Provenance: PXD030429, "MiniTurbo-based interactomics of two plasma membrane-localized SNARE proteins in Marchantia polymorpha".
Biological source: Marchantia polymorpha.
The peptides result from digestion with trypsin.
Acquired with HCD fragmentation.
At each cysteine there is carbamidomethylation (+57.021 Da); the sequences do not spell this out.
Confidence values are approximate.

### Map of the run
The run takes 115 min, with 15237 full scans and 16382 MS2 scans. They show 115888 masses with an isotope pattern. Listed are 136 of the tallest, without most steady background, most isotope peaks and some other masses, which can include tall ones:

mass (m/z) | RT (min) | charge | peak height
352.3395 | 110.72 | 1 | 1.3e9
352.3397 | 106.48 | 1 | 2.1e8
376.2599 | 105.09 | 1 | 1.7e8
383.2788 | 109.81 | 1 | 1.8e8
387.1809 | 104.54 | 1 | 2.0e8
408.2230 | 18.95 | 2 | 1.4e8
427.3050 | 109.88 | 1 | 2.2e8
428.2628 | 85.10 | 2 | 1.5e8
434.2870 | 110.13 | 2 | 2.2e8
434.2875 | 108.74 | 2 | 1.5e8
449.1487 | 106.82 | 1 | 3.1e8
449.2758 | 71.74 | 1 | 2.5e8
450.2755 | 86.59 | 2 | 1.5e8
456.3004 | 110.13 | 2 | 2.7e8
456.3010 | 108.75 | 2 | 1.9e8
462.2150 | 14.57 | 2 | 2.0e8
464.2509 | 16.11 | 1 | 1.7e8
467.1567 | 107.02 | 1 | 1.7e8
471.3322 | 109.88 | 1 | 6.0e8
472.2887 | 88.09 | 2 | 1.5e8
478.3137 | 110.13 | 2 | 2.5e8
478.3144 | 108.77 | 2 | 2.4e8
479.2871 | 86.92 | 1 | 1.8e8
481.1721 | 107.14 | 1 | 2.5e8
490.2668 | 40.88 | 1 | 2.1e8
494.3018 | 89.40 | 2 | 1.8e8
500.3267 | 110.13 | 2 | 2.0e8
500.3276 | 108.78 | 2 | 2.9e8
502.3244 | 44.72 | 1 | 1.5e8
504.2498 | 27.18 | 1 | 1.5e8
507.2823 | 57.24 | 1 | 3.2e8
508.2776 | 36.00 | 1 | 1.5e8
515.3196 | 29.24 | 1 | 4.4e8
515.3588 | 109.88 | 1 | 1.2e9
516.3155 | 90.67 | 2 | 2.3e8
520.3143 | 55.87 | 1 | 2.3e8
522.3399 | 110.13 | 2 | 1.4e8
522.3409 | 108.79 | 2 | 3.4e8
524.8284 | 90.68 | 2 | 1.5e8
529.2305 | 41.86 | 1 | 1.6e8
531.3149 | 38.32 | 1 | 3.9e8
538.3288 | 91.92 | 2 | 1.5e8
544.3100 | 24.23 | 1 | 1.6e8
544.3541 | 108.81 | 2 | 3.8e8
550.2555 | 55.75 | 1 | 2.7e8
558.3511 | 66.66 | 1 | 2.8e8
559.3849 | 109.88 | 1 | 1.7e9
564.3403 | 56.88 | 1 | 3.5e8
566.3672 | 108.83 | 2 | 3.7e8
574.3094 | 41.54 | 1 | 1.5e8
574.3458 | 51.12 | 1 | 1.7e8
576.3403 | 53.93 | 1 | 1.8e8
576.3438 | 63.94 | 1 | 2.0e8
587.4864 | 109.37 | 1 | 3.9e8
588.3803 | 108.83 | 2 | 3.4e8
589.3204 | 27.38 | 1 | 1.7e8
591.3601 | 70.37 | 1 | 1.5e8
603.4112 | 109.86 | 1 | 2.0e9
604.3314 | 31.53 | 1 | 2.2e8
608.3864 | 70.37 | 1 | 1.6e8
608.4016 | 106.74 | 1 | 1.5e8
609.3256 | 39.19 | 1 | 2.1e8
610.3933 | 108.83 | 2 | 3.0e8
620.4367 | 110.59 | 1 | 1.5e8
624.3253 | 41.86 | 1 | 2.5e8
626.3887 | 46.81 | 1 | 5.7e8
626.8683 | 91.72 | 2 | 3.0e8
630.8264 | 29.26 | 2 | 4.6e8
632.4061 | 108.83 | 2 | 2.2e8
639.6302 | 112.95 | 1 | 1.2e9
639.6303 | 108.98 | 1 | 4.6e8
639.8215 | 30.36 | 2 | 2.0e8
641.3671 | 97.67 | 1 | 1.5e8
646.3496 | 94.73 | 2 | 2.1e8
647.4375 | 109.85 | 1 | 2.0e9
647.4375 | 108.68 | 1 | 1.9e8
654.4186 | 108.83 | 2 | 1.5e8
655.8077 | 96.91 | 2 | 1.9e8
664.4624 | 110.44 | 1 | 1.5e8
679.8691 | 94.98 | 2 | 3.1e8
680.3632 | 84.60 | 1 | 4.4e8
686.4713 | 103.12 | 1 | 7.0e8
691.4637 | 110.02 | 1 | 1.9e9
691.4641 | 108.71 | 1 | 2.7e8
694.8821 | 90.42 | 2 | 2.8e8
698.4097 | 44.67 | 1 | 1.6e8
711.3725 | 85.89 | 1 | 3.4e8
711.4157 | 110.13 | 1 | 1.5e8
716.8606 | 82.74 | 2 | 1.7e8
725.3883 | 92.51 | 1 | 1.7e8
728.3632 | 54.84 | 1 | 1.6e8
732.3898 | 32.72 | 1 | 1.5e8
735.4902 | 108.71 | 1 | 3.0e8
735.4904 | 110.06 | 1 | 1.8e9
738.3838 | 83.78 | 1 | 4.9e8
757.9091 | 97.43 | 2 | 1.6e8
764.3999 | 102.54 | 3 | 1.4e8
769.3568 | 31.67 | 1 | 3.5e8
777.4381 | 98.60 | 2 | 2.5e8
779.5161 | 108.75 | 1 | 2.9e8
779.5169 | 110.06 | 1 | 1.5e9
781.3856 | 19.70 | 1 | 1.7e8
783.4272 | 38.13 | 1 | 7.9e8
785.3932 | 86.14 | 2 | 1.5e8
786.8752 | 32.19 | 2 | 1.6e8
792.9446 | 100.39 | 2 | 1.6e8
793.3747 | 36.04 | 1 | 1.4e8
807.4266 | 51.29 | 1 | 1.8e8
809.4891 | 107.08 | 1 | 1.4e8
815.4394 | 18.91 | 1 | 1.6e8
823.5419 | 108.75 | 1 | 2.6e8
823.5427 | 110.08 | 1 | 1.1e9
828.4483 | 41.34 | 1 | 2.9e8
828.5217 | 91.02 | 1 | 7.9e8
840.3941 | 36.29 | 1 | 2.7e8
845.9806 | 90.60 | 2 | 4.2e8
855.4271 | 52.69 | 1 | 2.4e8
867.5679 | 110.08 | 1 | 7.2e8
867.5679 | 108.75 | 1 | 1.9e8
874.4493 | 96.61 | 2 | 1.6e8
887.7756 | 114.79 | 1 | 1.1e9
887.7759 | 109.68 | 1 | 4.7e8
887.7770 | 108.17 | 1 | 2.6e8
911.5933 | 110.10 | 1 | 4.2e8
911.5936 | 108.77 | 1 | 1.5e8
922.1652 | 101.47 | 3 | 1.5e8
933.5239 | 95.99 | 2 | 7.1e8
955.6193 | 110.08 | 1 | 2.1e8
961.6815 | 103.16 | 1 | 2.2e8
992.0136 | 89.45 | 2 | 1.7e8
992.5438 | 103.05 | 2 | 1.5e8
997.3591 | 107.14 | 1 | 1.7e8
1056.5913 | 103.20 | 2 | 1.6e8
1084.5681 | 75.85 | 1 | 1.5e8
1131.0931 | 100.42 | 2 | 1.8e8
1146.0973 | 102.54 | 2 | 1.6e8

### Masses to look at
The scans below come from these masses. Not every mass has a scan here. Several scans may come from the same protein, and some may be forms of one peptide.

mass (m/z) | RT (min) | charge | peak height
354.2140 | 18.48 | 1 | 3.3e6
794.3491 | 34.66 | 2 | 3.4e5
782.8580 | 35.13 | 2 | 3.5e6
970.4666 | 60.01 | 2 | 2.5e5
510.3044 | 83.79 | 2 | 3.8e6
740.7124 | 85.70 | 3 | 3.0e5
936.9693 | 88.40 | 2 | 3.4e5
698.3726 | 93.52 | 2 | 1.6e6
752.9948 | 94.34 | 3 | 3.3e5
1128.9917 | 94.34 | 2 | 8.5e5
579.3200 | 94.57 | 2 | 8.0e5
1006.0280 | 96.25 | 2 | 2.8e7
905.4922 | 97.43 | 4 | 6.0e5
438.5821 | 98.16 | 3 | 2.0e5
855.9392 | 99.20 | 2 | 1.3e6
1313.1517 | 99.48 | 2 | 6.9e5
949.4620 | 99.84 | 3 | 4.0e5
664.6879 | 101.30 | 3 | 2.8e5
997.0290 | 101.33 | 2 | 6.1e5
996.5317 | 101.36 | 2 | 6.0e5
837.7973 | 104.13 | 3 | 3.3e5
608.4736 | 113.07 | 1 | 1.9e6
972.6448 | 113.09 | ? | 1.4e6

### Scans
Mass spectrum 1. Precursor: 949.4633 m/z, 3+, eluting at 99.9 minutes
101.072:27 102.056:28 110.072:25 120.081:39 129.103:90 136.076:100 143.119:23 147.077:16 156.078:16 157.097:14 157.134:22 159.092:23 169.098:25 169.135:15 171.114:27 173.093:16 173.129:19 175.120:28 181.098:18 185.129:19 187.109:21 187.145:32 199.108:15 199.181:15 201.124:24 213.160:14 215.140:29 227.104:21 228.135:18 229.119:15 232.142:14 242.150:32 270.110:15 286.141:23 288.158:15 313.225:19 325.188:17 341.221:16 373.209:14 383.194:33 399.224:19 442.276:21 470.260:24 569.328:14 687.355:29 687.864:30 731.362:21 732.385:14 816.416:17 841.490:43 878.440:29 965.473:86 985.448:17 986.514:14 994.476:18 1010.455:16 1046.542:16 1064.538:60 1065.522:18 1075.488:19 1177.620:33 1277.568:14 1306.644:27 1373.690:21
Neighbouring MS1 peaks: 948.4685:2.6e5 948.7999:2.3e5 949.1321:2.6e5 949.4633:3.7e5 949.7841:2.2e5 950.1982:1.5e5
Peak identities: y1 +R at 175.120 | y5(2+) at 373.209 | b2 +TI at 215.140 | b8 at 816.416 | y12-NH3 at 1373.690 | y12-NH3(2+) at 687.355 | b3-H2O at 325.188 | a2 at 187.145 | Imm-Q at 101.072 | Imm-E at 102.056 | Imm-H at 110.072 | Imm-F at 120.081
Putative IDs:
- TIQSESVAHFVPCSAGHHVGRERER (very low)
- ELDGVHYELQATDPTEMDLDVIKGR isolated at M+2 (very low)

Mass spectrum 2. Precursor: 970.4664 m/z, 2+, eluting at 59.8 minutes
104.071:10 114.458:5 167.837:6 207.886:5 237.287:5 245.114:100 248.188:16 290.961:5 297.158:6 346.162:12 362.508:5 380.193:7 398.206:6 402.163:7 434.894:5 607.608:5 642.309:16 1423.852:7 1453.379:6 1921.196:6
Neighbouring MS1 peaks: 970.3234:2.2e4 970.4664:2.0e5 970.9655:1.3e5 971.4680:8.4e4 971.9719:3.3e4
Peak identities: y2 +PE at 245.114 | y3 +T at 346.162 | y7 at 642.309 | b5 at 402.163 | internal-PGAA at 297.158 | internal-PGAAT at 398.206
Putative IDs:
- GADGTPAPAASVTTTPGAATPE (low)
Protein: FK506-binding protein (AXG93_3719s1300, A0A176VMF6), if the peptide is right

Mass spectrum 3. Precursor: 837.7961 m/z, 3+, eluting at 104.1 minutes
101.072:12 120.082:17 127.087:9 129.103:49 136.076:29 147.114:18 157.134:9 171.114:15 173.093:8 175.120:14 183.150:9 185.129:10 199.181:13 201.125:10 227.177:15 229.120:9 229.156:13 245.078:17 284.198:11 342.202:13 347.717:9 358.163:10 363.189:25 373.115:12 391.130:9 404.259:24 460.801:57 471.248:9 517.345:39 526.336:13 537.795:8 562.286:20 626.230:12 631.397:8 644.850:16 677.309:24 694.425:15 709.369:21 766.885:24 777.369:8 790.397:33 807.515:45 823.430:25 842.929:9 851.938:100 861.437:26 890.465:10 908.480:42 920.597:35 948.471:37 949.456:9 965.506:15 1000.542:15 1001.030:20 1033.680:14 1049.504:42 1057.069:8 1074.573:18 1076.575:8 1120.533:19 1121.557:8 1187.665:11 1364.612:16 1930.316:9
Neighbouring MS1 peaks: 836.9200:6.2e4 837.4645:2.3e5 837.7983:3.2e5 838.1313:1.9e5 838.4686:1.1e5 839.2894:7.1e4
Peak identities: y1 +K at 147.114 | y3 +SE at 363.189 | y5 +AQ at 562.286 | y6 +D at 677.309 | y7 +L at 790.397 | y8 +A at 861.437 | y9 +S at 948.471 | y10 +T at 1049.504 | y13 +DEA at 1364.612 | b2 +AV at 171.114 | b3 +L at 284.198 | b5 +KN at 526.336 | b7 +PA at 694.425 | b7(2+) at 347.717 | b8 +I at 807.515 | b8(2+) at 404.259 | b9 +L at 920.597 | b9(2+) at 460.801 | b10 +L at 1033.680 | b10(2+) at 517.345 | b12(2+) +LD at 631.397 | y1-H2O at 129.103 | y3-H2O(2+) at 173.093 | internal-AI-CO at 157.134 | internal-AI at 185.129 | internal-IL-CO at 199.181 | internal-LD-CO at 201.125 | internal-IL at 227.177 | internal-LD at 229.120 | internal-DE at 245.078 | internal-LLD at 342.202 | internal-LDE at 358.163 | internal-LLDE at 471.248 | Imm-Q at 101.072
Putative IDs:
- AVLKNPAILLLDEATSALDAQSEK isolated at M+1 (high)
Protein: Uncharacterized protein (AXG93_3661s1240, A0A176VJH5)

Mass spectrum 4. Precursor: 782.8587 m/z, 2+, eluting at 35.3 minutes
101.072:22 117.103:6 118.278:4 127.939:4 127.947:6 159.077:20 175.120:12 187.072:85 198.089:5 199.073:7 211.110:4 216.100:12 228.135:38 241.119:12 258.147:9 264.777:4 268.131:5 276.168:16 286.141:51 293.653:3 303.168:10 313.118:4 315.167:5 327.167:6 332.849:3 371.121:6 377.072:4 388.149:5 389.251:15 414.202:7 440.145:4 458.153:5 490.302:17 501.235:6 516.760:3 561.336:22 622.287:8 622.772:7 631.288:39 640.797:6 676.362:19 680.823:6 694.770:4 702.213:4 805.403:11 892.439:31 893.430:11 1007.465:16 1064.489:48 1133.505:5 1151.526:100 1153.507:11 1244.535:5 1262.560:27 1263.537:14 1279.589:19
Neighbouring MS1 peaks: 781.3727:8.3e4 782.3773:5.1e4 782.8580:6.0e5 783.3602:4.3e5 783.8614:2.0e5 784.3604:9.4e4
Peak identities: y1 +R at 175.120 | y2 +T at 276.168 | y3 +L at 389.251 | y4 +T at 490.302 | y5 +A at 561.336 | y6 +D at 676.362 | y7 +E at 805.403 | y8 +S at 892.439 | y9 +D at 1007.465 | y10 +G at 1064.489 | y11 +S at 1151.526 | y12 +Q at 1279.589 | b2 +DA at 187.072 | b3 +V at 286.141 | b4 +Q at 414.202 | b5 +S at 501.235 | y11-H2O at 1133.505 | y12-NH3 at 1262.560 | y12-H2O(2+) at 631.288 | y13-H2O(2+) at 680.823 | b3-H2O at 268.131 | a2 at 159.077 | a3 at 258.147 | internal-QS-H2O at 198.089 | internal-QS at 216.100 | internal-VQ at 228.135 | internal-VQS at 315.167 | internal-QSGD at 388.149 | Imm-Q at 101.072
Putative IDs:
- DAVQSGDSEDATLTR (high)
Protein: Galactokinase (AXG93_2062s1390, A0A176VDW8)

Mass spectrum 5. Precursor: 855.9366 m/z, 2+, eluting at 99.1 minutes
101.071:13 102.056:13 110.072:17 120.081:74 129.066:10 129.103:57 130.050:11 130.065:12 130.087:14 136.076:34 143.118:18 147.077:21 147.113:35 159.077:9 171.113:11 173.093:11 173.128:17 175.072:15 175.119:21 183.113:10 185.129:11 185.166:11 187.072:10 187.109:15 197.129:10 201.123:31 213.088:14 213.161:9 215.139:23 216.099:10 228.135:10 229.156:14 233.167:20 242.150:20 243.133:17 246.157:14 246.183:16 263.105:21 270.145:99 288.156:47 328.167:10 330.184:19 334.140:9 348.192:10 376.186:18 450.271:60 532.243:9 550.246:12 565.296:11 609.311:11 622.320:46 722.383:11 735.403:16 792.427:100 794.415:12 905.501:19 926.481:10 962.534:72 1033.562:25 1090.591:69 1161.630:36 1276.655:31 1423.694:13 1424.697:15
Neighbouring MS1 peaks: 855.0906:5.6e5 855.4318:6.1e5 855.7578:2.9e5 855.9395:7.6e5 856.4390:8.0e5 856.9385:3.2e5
Peak identities: y1 +K at 147.113 | y2 +V at 246.183 | y4 +GF at 450.271 | y5 +D at 565.296 | y6 +G at 622.320 | y7 +L at 735.403 | y8 +G at 792.427 | y9 +I at 905.501 | y10 +G at 962.534 | y11 +A at 1033.562 | y12 +G at 1090.591 | y13 +A at 1161.630 | y14 +D at 1276.655 | b2 +SS at 175.072 | b3 +I at 288.156 | b5 +FD at 550.246 | y1-H2O at 129.103 | y1-NH3 at 130.087 | y2-NH3 at 229.156 | b3-H2O at 270.145 | b5-H2O at 532.243 | a2 at 147.077 | internal-AG-CO at 101.071 | internal-AG at 129.066 | internal-GI-CO at 143.118 | internal-DA-CO at 159.077 | internal-GI at 171.113 | internal-SI-CO at 173.128 | internal-SI-H2O at 183.113 | internal-DA at 187.072 | internal-SI at 201.123 | internal-GIG at 228.135 | internal-AGI at 242.150 | internal-FD at 263.105 | internal-SIF-H2O at 330.184 | internal-FDA at 334.140 | internal-SIF at 348.192 | internal-IFD at 376.186 | Imm-F at 120.081
Putative IDs:
- SSIFDAGAGIGLGDGFVK (high)
Protein: Glyceraldehyde-3-phosphate dehydrogenase (AXG93_4666s1030, A0A176W3A2)

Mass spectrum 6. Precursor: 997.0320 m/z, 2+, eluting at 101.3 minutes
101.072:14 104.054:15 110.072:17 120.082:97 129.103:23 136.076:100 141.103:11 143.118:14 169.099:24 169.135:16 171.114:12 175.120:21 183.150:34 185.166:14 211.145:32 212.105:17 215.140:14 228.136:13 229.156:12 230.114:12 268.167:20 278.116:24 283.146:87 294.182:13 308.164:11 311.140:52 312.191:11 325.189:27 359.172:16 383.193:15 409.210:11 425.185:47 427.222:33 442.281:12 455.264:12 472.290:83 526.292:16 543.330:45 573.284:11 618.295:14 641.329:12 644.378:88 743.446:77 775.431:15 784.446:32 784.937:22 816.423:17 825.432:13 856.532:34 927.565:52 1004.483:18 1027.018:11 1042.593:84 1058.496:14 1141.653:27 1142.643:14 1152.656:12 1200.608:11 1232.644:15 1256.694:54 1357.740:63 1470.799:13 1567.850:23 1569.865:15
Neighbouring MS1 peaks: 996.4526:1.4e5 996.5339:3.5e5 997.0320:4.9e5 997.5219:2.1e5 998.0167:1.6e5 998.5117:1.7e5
Peak identities: y1 +R at 175.120 | y4 +PIS at 472.290 | y5 +A at 543.330 | y6 +T at 644.378 | y7 +V at 743.446 | y8 +L at 856.532 | y9 +A at 927.565 | y10 +D at 1042.593 | y11 +V at 1141.653 | y12 +D at 1256.694 | y13 +T at 1357.740 | y15(2+) +PL at 784.446 | b2 +FY at 311.140 | b3 +N at 425.185 | y4-NH3 at 455.264 | y15-H2O(2+) at 775.431 | b5-NH3 at 618.295 | a2 at 283.146 | internal-AP-CO at 141.103 | internal-AP at 169.099 | internal-PL-CO at 183.150 | internal-PL at 211.145 | internal-NP at 212.105 | internal-LT at 215.140 | internal-YN at 278.116 | internal-PLT-H2O at 294.182 | internal-PLT at 312.191 | internal-NPL at 325.189 | internal-PLTD at 427.222 | internal-PLTDV at 526.292 | Imm-F at 120.082 | Imm-Y at 136.076
Putative IDs:
- FYNPLTDVDALVTAPISR isolated at M+1 (high)
Protein: RNA helicase (Mp_4g02780, A0AAF6B5M3)

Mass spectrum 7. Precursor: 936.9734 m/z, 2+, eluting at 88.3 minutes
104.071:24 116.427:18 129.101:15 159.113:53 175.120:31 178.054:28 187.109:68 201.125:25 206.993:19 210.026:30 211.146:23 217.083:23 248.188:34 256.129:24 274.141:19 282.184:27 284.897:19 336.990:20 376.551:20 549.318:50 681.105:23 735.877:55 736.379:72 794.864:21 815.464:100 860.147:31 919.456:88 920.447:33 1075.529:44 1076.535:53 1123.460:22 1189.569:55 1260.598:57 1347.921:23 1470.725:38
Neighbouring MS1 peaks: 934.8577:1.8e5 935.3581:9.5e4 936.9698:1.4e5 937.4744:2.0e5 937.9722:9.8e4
Peak identities: y1 +R at 175.120 | y8 at 919.456 | y10 +GV at 1075.529 | y11 +N at 1189.569 | y12 +A at 1260.598 | y14(2+) +PL at 735.877 | b2 +SV at 187.109 | b3 +S at 274.141 | b3-H2O at 256.129 | a2 at 159.113 | y14(2+)+i at 736.379 | y10+i at 1076.535
Putative IDs:
- SVSEPLANGVSSENDLVR (fairly high)
Protein: ABC transporter domain-containing protein (Mp_6g16850, A0AAF6BSU8)

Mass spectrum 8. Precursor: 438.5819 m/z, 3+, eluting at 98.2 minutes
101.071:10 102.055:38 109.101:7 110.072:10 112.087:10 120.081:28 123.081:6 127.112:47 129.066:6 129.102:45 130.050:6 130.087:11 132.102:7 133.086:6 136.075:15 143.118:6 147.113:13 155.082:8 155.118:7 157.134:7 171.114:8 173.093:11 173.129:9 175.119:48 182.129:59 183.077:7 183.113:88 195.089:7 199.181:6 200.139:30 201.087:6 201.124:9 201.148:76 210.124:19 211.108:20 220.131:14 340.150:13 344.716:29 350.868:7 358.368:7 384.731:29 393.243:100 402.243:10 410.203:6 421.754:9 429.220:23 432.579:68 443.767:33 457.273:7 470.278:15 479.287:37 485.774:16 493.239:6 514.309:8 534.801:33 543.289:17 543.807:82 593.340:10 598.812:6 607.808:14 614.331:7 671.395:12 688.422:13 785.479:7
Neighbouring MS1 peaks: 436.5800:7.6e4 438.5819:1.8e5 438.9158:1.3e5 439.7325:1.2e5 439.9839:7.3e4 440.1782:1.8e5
Peak identities: y1 +R at 175.119 | y5 at 688.422 | y5(2+) at 344.716 | y6 +P at 785.479 | y6(2+) at 393.243 | y7(2+) +T at 443.767 | y8(2+) +A at 479.287 | y9(2+) +E at 543.807 | y10(2+) +V at 593.340 | y5-NH3 at 671.395 | y6-NH3(2+) at 384.731 | y8-H2O(2+) at 470.278 | y9-H2O(2+) at 534.801 | b2-H2O at 210.124 | b2-NH3 at 211.108 | b3-NH3 at 340.150 | b4-H2O at 410.203 | a1 at 101.071 | a2 at 200.139 | precursor-H2O(3+) at 432.579 | internal-AT-H2O at 155.082 | internal-AT at 173.093 | internal-EA-H2O at 183.077 | internal-EA at 201.087 | Imm-E at 102.055 | Imm-R-NH3 at 112.087 | Imm-F at 120.081
Putative IDs:
- QVEATPPIFRR (high)
Protein: Uncharacterized protein (Mp_1g06120, A0AAF6AM18)

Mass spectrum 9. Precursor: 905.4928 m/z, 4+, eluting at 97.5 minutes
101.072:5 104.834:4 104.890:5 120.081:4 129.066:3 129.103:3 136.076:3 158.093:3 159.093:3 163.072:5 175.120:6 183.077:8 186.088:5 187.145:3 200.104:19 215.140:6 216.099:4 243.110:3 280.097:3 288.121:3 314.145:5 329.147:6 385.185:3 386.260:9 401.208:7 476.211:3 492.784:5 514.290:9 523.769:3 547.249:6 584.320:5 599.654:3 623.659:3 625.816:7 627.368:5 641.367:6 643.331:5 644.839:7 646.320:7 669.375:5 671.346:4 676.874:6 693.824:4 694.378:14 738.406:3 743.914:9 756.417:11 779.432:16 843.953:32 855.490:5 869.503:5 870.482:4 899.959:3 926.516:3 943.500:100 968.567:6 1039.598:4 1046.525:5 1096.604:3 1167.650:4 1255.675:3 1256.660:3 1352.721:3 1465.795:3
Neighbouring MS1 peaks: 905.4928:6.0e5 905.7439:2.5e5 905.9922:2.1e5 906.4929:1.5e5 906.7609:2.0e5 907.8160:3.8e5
Peak identities: none
Putative IDs: unidentified

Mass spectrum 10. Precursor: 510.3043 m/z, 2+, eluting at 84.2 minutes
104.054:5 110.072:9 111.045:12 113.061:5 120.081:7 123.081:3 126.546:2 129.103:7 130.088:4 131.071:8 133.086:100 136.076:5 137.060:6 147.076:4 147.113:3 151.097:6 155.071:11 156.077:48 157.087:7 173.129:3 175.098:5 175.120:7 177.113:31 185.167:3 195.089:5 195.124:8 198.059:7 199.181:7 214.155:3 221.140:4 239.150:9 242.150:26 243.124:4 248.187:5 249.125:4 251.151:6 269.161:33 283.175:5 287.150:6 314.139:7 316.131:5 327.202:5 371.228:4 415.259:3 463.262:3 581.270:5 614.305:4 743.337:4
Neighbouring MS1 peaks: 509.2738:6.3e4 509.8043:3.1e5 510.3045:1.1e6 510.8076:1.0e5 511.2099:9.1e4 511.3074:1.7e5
Peak identities: none
Putative IDs: unidentified

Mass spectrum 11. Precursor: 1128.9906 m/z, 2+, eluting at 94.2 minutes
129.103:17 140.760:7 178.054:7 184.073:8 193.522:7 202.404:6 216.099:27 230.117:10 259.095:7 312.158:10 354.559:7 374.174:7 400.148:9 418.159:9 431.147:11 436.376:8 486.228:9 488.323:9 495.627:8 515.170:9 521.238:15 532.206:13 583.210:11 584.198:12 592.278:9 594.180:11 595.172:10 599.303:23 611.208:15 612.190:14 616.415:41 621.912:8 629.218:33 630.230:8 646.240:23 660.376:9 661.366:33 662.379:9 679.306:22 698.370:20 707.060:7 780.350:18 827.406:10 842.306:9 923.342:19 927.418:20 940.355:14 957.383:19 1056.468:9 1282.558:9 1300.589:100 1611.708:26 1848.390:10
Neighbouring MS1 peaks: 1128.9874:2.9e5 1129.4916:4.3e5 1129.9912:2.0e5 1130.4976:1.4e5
Peak identities: y4 at 521.238 | y5 +A at 592.278 | y6 +S at 679.306 | y7 +T at 780.350 | y8 +F at 927.418 | y9 +E at 1056.468 | y11 +PF at 1300.589 | y14 +PDV at 1611.708 | b2 +NT at 216.099 | b4 +SD at 418.159 | b5 +N at 532.206 | b6 +N at 646.240 | b9 +PDV at 957.383 | y1-H2O at 129.103 | y11-H2O at 1282.558 | b4-H2O at 400.148 | b5-NH3 at 515.170 | b6-NH3 at 629.218 | b9-NH3 at 940.355
Putative IDs:
- NTSDNNPDVPFEFTSANMEK (high)
Protein: Uncharacterized protein (Mp_1g00250, A0AAF6AJW5)

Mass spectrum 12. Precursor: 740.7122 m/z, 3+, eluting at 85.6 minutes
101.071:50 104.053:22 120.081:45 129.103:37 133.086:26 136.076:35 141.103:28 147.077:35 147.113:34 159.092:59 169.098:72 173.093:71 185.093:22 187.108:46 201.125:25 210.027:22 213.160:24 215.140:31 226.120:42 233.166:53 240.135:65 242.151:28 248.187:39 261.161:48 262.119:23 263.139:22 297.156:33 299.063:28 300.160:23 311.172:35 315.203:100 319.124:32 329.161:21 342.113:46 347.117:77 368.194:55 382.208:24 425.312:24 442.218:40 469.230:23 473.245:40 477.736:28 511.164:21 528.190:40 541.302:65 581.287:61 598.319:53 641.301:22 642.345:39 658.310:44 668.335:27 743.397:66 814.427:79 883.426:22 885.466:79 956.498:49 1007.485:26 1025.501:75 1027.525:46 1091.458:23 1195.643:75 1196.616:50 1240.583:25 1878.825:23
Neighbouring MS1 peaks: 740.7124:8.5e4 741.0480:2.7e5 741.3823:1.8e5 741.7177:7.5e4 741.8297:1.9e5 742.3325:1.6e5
Peak identities: y1 +K at 147.113 | y3 +PA at 315.203 | y5 +PE at 541.302 | y6 +T at 642.345 | y7 +T at 743.397 | y8 +A at 814.427 | y9 +A at 885.466 | y10 +A at 956.498 | y11 +A at 1027.525 | y13 +PA at 1195.643 | y13(2+) at 598.319 | b6 at 658.310 | b9 +PGA at 883.426 | b9(2+) at 442.218 | b10(2+) +A at 477.736 | b11 +A at 1025.501 | b15(2+) at 668.335 | y1-H2O at 129.103 | y2-NH3 at 201.125 | b2-NH3 at 226.120 | b6-NH3 at 641.301 | b10-NH3(2+) at 469.230 | b11-H2O at 1007.485 | internal-AP-CO at 141.103 | internal-AP at 169.098 | internal-AT at 173.093 | internal-AAP at 240.135 | internal-PGAA at 297.156 | internal-AAAP at 311.172 | internal-PGAAA at 368.194 | internal-PAAAA at 382.208 | Imm-Q at 101.071
Putative IDs:
- NKDAQTPGAAAPAAAAATTPEPAK (high)
Protein: FK506-binding protein (AXG93_3719s1300, A0A176VMF6)

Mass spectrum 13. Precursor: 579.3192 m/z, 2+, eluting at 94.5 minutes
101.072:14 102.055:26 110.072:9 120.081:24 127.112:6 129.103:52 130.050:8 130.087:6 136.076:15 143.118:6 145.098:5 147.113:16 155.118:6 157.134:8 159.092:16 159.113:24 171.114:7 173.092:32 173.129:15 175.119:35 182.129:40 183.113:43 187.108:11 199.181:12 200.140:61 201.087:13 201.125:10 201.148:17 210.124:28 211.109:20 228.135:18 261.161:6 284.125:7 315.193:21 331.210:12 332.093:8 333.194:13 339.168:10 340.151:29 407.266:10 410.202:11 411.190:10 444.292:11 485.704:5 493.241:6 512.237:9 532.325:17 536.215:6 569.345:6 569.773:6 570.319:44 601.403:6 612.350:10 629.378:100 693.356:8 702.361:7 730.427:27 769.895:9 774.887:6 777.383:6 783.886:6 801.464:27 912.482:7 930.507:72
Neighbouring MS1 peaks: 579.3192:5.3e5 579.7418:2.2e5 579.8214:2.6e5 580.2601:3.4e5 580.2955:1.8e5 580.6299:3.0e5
Against scan 8, the neutral mass is about 156.10 Da lighter. The peaks in common include that scan's y1. Moved by the same mass, divided by the ion's charge: that scan's y5 to 532.325 (y4 here), y6 to 629.378 (y5 here), y6(2+) to 315.193 (y5(2+) here).
Peak identities: y1 +R at 175.119 | y4 +PIF at 532.325 | y5 +P at 629.378 | y5(2+) at 315.193 | y6 +T at 730.427 | y7 +A at 801.464 | y8 +E at 930.507 | b2 +QV at 228.135 | y5-NH3 at 612.350 | b2-H2O at 210.124 | b2-NH3 at 211.109 | b3-H2O at 339.168 | b3-NH3 at 340.151 | b4-H2O at 410.202 | b4-NH3 at 411.190 | b5-NH3 at 512.237 | a1 at 101.072 | a2 at 200.140 | precursor-H2O(2+) at 570.319 | internal-AT-CO at 145.098 | internal-AT at 173.092 | internal-EA at 201.087 | internal-IF at 261.161 | Imm-E at 102.055 | Imm-F at 120.081
Putative IDs:
- QVEATPPIFR (high)
Protein: Uncharacterized protein (Mp_1g06120, A0AAF6AM18)

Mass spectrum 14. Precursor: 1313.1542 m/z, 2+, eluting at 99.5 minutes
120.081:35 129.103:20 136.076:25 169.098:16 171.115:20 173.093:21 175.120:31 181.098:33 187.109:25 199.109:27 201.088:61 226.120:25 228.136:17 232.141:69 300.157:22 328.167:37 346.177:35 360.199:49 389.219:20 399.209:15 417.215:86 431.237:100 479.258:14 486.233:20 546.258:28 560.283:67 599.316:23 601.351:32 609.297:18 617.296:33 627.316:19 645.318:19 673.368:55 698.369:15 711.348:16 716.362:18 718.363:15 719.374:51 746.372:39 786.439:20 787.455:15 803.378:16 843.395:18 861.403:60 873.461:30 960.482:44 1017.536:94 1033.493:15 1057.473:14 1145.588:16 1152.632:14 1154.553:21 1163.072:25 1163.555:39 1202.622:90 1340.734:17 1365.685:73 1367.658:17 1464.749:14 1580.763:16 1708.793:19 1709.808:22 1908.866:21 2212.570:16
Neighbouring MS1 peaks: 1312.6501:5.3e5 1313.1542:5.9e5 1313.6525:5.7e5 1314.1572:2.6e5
Peak identities: y1 +R at 175.120 | y2 +G at 232.141 | y3 +Q at 360.199 | y4 +A at 431.237 | y5 +E at 560.283 | y6 +L at 673.368 | y7 +L at 786.439 | y10 +GSS at 1017.536 | y11 +Q at 1145.588 | y12 +G at 1202.622 | y13 +Y at 1365.685 | y14 +V at 1464.749 | y16 +ED at 1708.793 | y22(2+) at 1163.072 | b2 +EA at 201.088 | b3 +V at 300.157 | b6 +PTF at 645.318 | b7 +A at 716.362 | y22-NH3(2+) at 1154.553 | b6-H2O at 627.316 | a2 at 173.093 | internal-AV at 171.115 | internal-PT-H2O at 181.098 | internal-PT at 199.109 | internal-PTF-H2O at 328.167 | internal-PTF at 346.177 | internal-PTFA at 417.215 | Imm-F at 120.081 | Imm-Y at 136.076 | y16+i at 1709.808
Putative IDs:
- EAVPTFASLEDVYGQGSSLLEAQGR isolated at M+1 (high)
Protein: Galactokinase (AXG93_2062s1390, A0A176VDW8)

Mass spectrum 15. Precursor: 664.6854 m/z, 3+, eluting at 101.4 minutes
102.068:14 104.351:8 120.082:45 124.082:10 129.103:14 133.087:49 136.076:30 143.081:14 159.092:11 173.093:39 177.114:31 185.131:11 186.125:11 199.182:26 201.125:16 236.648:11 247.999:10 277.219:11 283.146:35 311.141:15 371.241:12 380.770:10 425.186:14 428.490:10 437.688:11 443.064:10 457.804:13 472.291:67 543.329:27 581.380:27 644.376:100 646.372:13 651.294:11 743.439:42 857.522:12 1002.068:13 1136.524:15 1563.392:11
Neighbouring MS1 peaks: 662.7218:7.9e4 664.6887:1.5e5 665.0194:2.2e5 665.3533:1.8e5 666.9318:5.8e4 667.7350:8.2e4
Peak identities: y4 at 472.291 | y4(2+) at 236.648 | y5 +A at 543.329 | y6 +T at 644.376 | y7 +V at 743.439 | b2 +FY at 311.141 | b3 +N at 425.186 | b10 at 1136.524 | a2 at 283.146 | internal-TA at 173.093 | internal-AL at 185.131 | internal-VT at 201.125 | Imm-F at 120.082 | Imm-Y at 136.076
Putative IDs:
- FYNPLTDVDALVTAPISR (fairly high)
Protein: RNA helicase (Mp_4g02780, A0AAF6B5M3)

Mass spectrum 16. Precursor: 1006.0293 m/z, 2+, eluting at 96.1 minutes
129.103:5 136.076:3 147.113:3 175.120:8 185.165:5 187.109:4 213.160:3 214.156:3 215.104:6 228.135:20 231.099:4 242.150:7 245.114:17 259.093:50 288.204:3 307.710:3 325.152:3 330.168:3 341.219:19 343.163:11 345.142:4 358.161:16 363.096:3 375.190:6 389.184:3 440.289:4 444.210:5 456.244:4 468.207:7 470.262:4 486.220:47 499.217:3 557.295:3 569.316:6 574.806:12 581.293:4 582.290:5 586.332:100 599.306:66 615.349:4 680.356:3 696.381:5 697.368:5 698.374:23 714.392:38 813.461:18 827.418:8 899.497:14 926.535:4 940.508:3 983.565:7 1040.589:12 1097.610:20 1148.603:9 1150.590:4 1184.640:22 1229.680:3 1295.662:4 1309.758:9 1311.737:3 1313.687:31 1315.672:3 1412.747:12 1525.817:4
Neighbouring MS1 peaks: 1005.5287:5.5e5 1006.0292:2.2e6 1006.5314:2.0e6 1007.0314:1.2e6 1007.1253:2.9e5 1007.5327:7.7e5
Peak identities: none
Putative IDs: unidentified

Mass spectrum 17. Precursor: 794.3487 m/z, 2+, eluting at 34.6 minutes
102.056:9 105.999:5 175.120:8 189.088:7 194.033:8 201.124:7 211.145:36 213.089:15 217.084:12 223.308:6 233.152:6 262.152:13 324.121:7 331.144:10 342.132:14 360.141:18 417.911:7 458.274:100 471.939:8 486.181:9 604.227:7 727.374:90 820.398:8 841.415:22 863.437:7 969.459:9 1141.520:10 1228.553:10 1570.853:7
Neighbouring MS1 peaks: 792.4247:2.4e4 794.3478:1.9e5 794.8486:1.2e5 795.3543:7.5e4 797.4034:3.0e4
Peak identities: y1 +R at 175.120 | y2 +S at 262.152 | y4 +PV at 458.274 | y7 +PGD at 727.374 | y8 +N at 841.415 | y9 +Q at 969.459 | y11 +GD at 1141.520 | y12 +S at 1228.553 | b3 +[Acetyl]-TSE at 360.141 | b2-H2O at 213.089 | b3-H2O at 342.132 | b5-H2O at 486.181 | internal-SE-CO at 189.088 | internal-SE at 217.084 | Imm-E at 102.056
Putative IDs:
- [Acetyl]-TSESGDQNPGDPVSR (high)
Protein: EF-hand domain-containing protein (AXG93_4620s1440, A0A176VWZ9)

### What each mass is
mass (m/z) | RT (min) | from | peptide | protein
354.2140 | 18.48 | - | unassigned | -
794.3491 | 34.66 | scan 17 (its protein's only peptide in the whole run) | [Acetyl]-TSESGDQNPGDPVSR | EF-hand domain-containing protein (A0A176VWZ9) (rests on one peptide)
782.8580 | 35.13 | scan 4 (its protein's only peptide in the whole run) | DAVQSGDSEDATLTR | Galactokinase (A0A176VDW8) (rests on one peptide)
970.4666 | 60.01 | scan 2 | GADGTPAPAASVTTTPGAATPE (uncertain) | FK506-binding protein (A0A176VMF6), if the peptide is right
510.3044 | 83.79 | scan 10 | unassigned | -
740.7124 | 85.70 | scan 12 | NKDAQTPGAAAPAAAAATTPEPAK | FK506-binding protein (A0A176VMF6)
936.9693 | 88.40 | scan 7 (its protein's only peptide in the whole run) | SVSEPLANGVSSENDLVR | ABC transporter domain-containing protein (A0AAF6BSU8) (rests on one peptide)
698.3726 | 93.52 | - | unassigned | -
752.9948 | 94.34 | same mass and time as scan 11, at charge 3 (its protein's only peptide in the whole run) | NTSDNNPDVPFEFTSANMEK | Uncharacterized protein (A0AAF6AJW5) (rests on one peptide)
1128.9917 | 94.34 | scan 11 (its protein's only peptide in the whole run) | NTSDNNPDVPFEFTSANMEK | Uncharacterized protein (A0AAF6AJW5) (rests on one peptide)
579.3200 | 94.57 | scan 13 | QVEATPPIFR | Uncharacterized protein (A0AAF6AM18)
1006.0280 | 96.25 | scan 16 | unassigned | -
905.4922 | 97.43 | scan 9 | unassigned | -
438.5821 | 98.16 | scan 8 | QVEATPPIFRR | Uncharacterized protein (A0AAF6AM18)
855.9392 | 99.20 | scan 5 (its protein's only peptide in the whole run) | SSIFDAGAGIGLGDGFVK | Glyceraldehyde-3-phosphate dehydrogenase (A0A176W3A2) (rests on one peptide)
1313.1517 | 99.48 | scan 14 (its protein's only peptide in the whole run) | EAVPTFASLEDVYGQGSSLLEAQGR isolated at M+1 | Galactokinase (A0A176VDW8) (rests on one peptide)
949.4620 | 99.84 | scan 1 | TIQSESVAHFVPCSAGHHVGRERER (only a guess) | -
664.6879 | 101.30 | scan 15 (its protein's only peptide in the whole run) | FYNPLTDVDALVTAPISR | RNA helicase (A0AAF6B5M3) (rests on one peptide)
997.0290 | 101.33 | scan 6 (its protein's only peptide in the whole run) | FYNPLTDVDALVTAPISR isolated at M+1 | RNA helicase (A0AAF6B5M3) (rests on one peptide)
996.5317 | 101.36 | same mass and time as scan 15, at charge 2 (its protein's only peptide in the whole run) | FYNPLTDVDALVTAPISR | RNA helicase (A0AAF6B5M3) (rests on one peptide)
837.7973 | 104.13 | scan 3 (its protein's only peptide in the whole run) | AVLKNPAILLLDEATSALDAQSEK isolated at M+1 | Uncharacterized protein (A0A176VJH5) (rests on one peptide)
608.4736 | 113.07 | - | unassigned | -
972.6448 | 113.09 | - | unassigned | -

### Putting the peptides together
- Scans 4 and 14: 2 peptides of Galactokinase (AXG93_2062s1390, A0A176VDW8). These scans cover residues 115-139 and 496-510 of its 612 residues.
- Scans 8 and 13: 2 peptides of Uncharacterized protein (Mp_1g06120, A0AAF6AM18). These scans cover residues 209-219 of its 580 residues.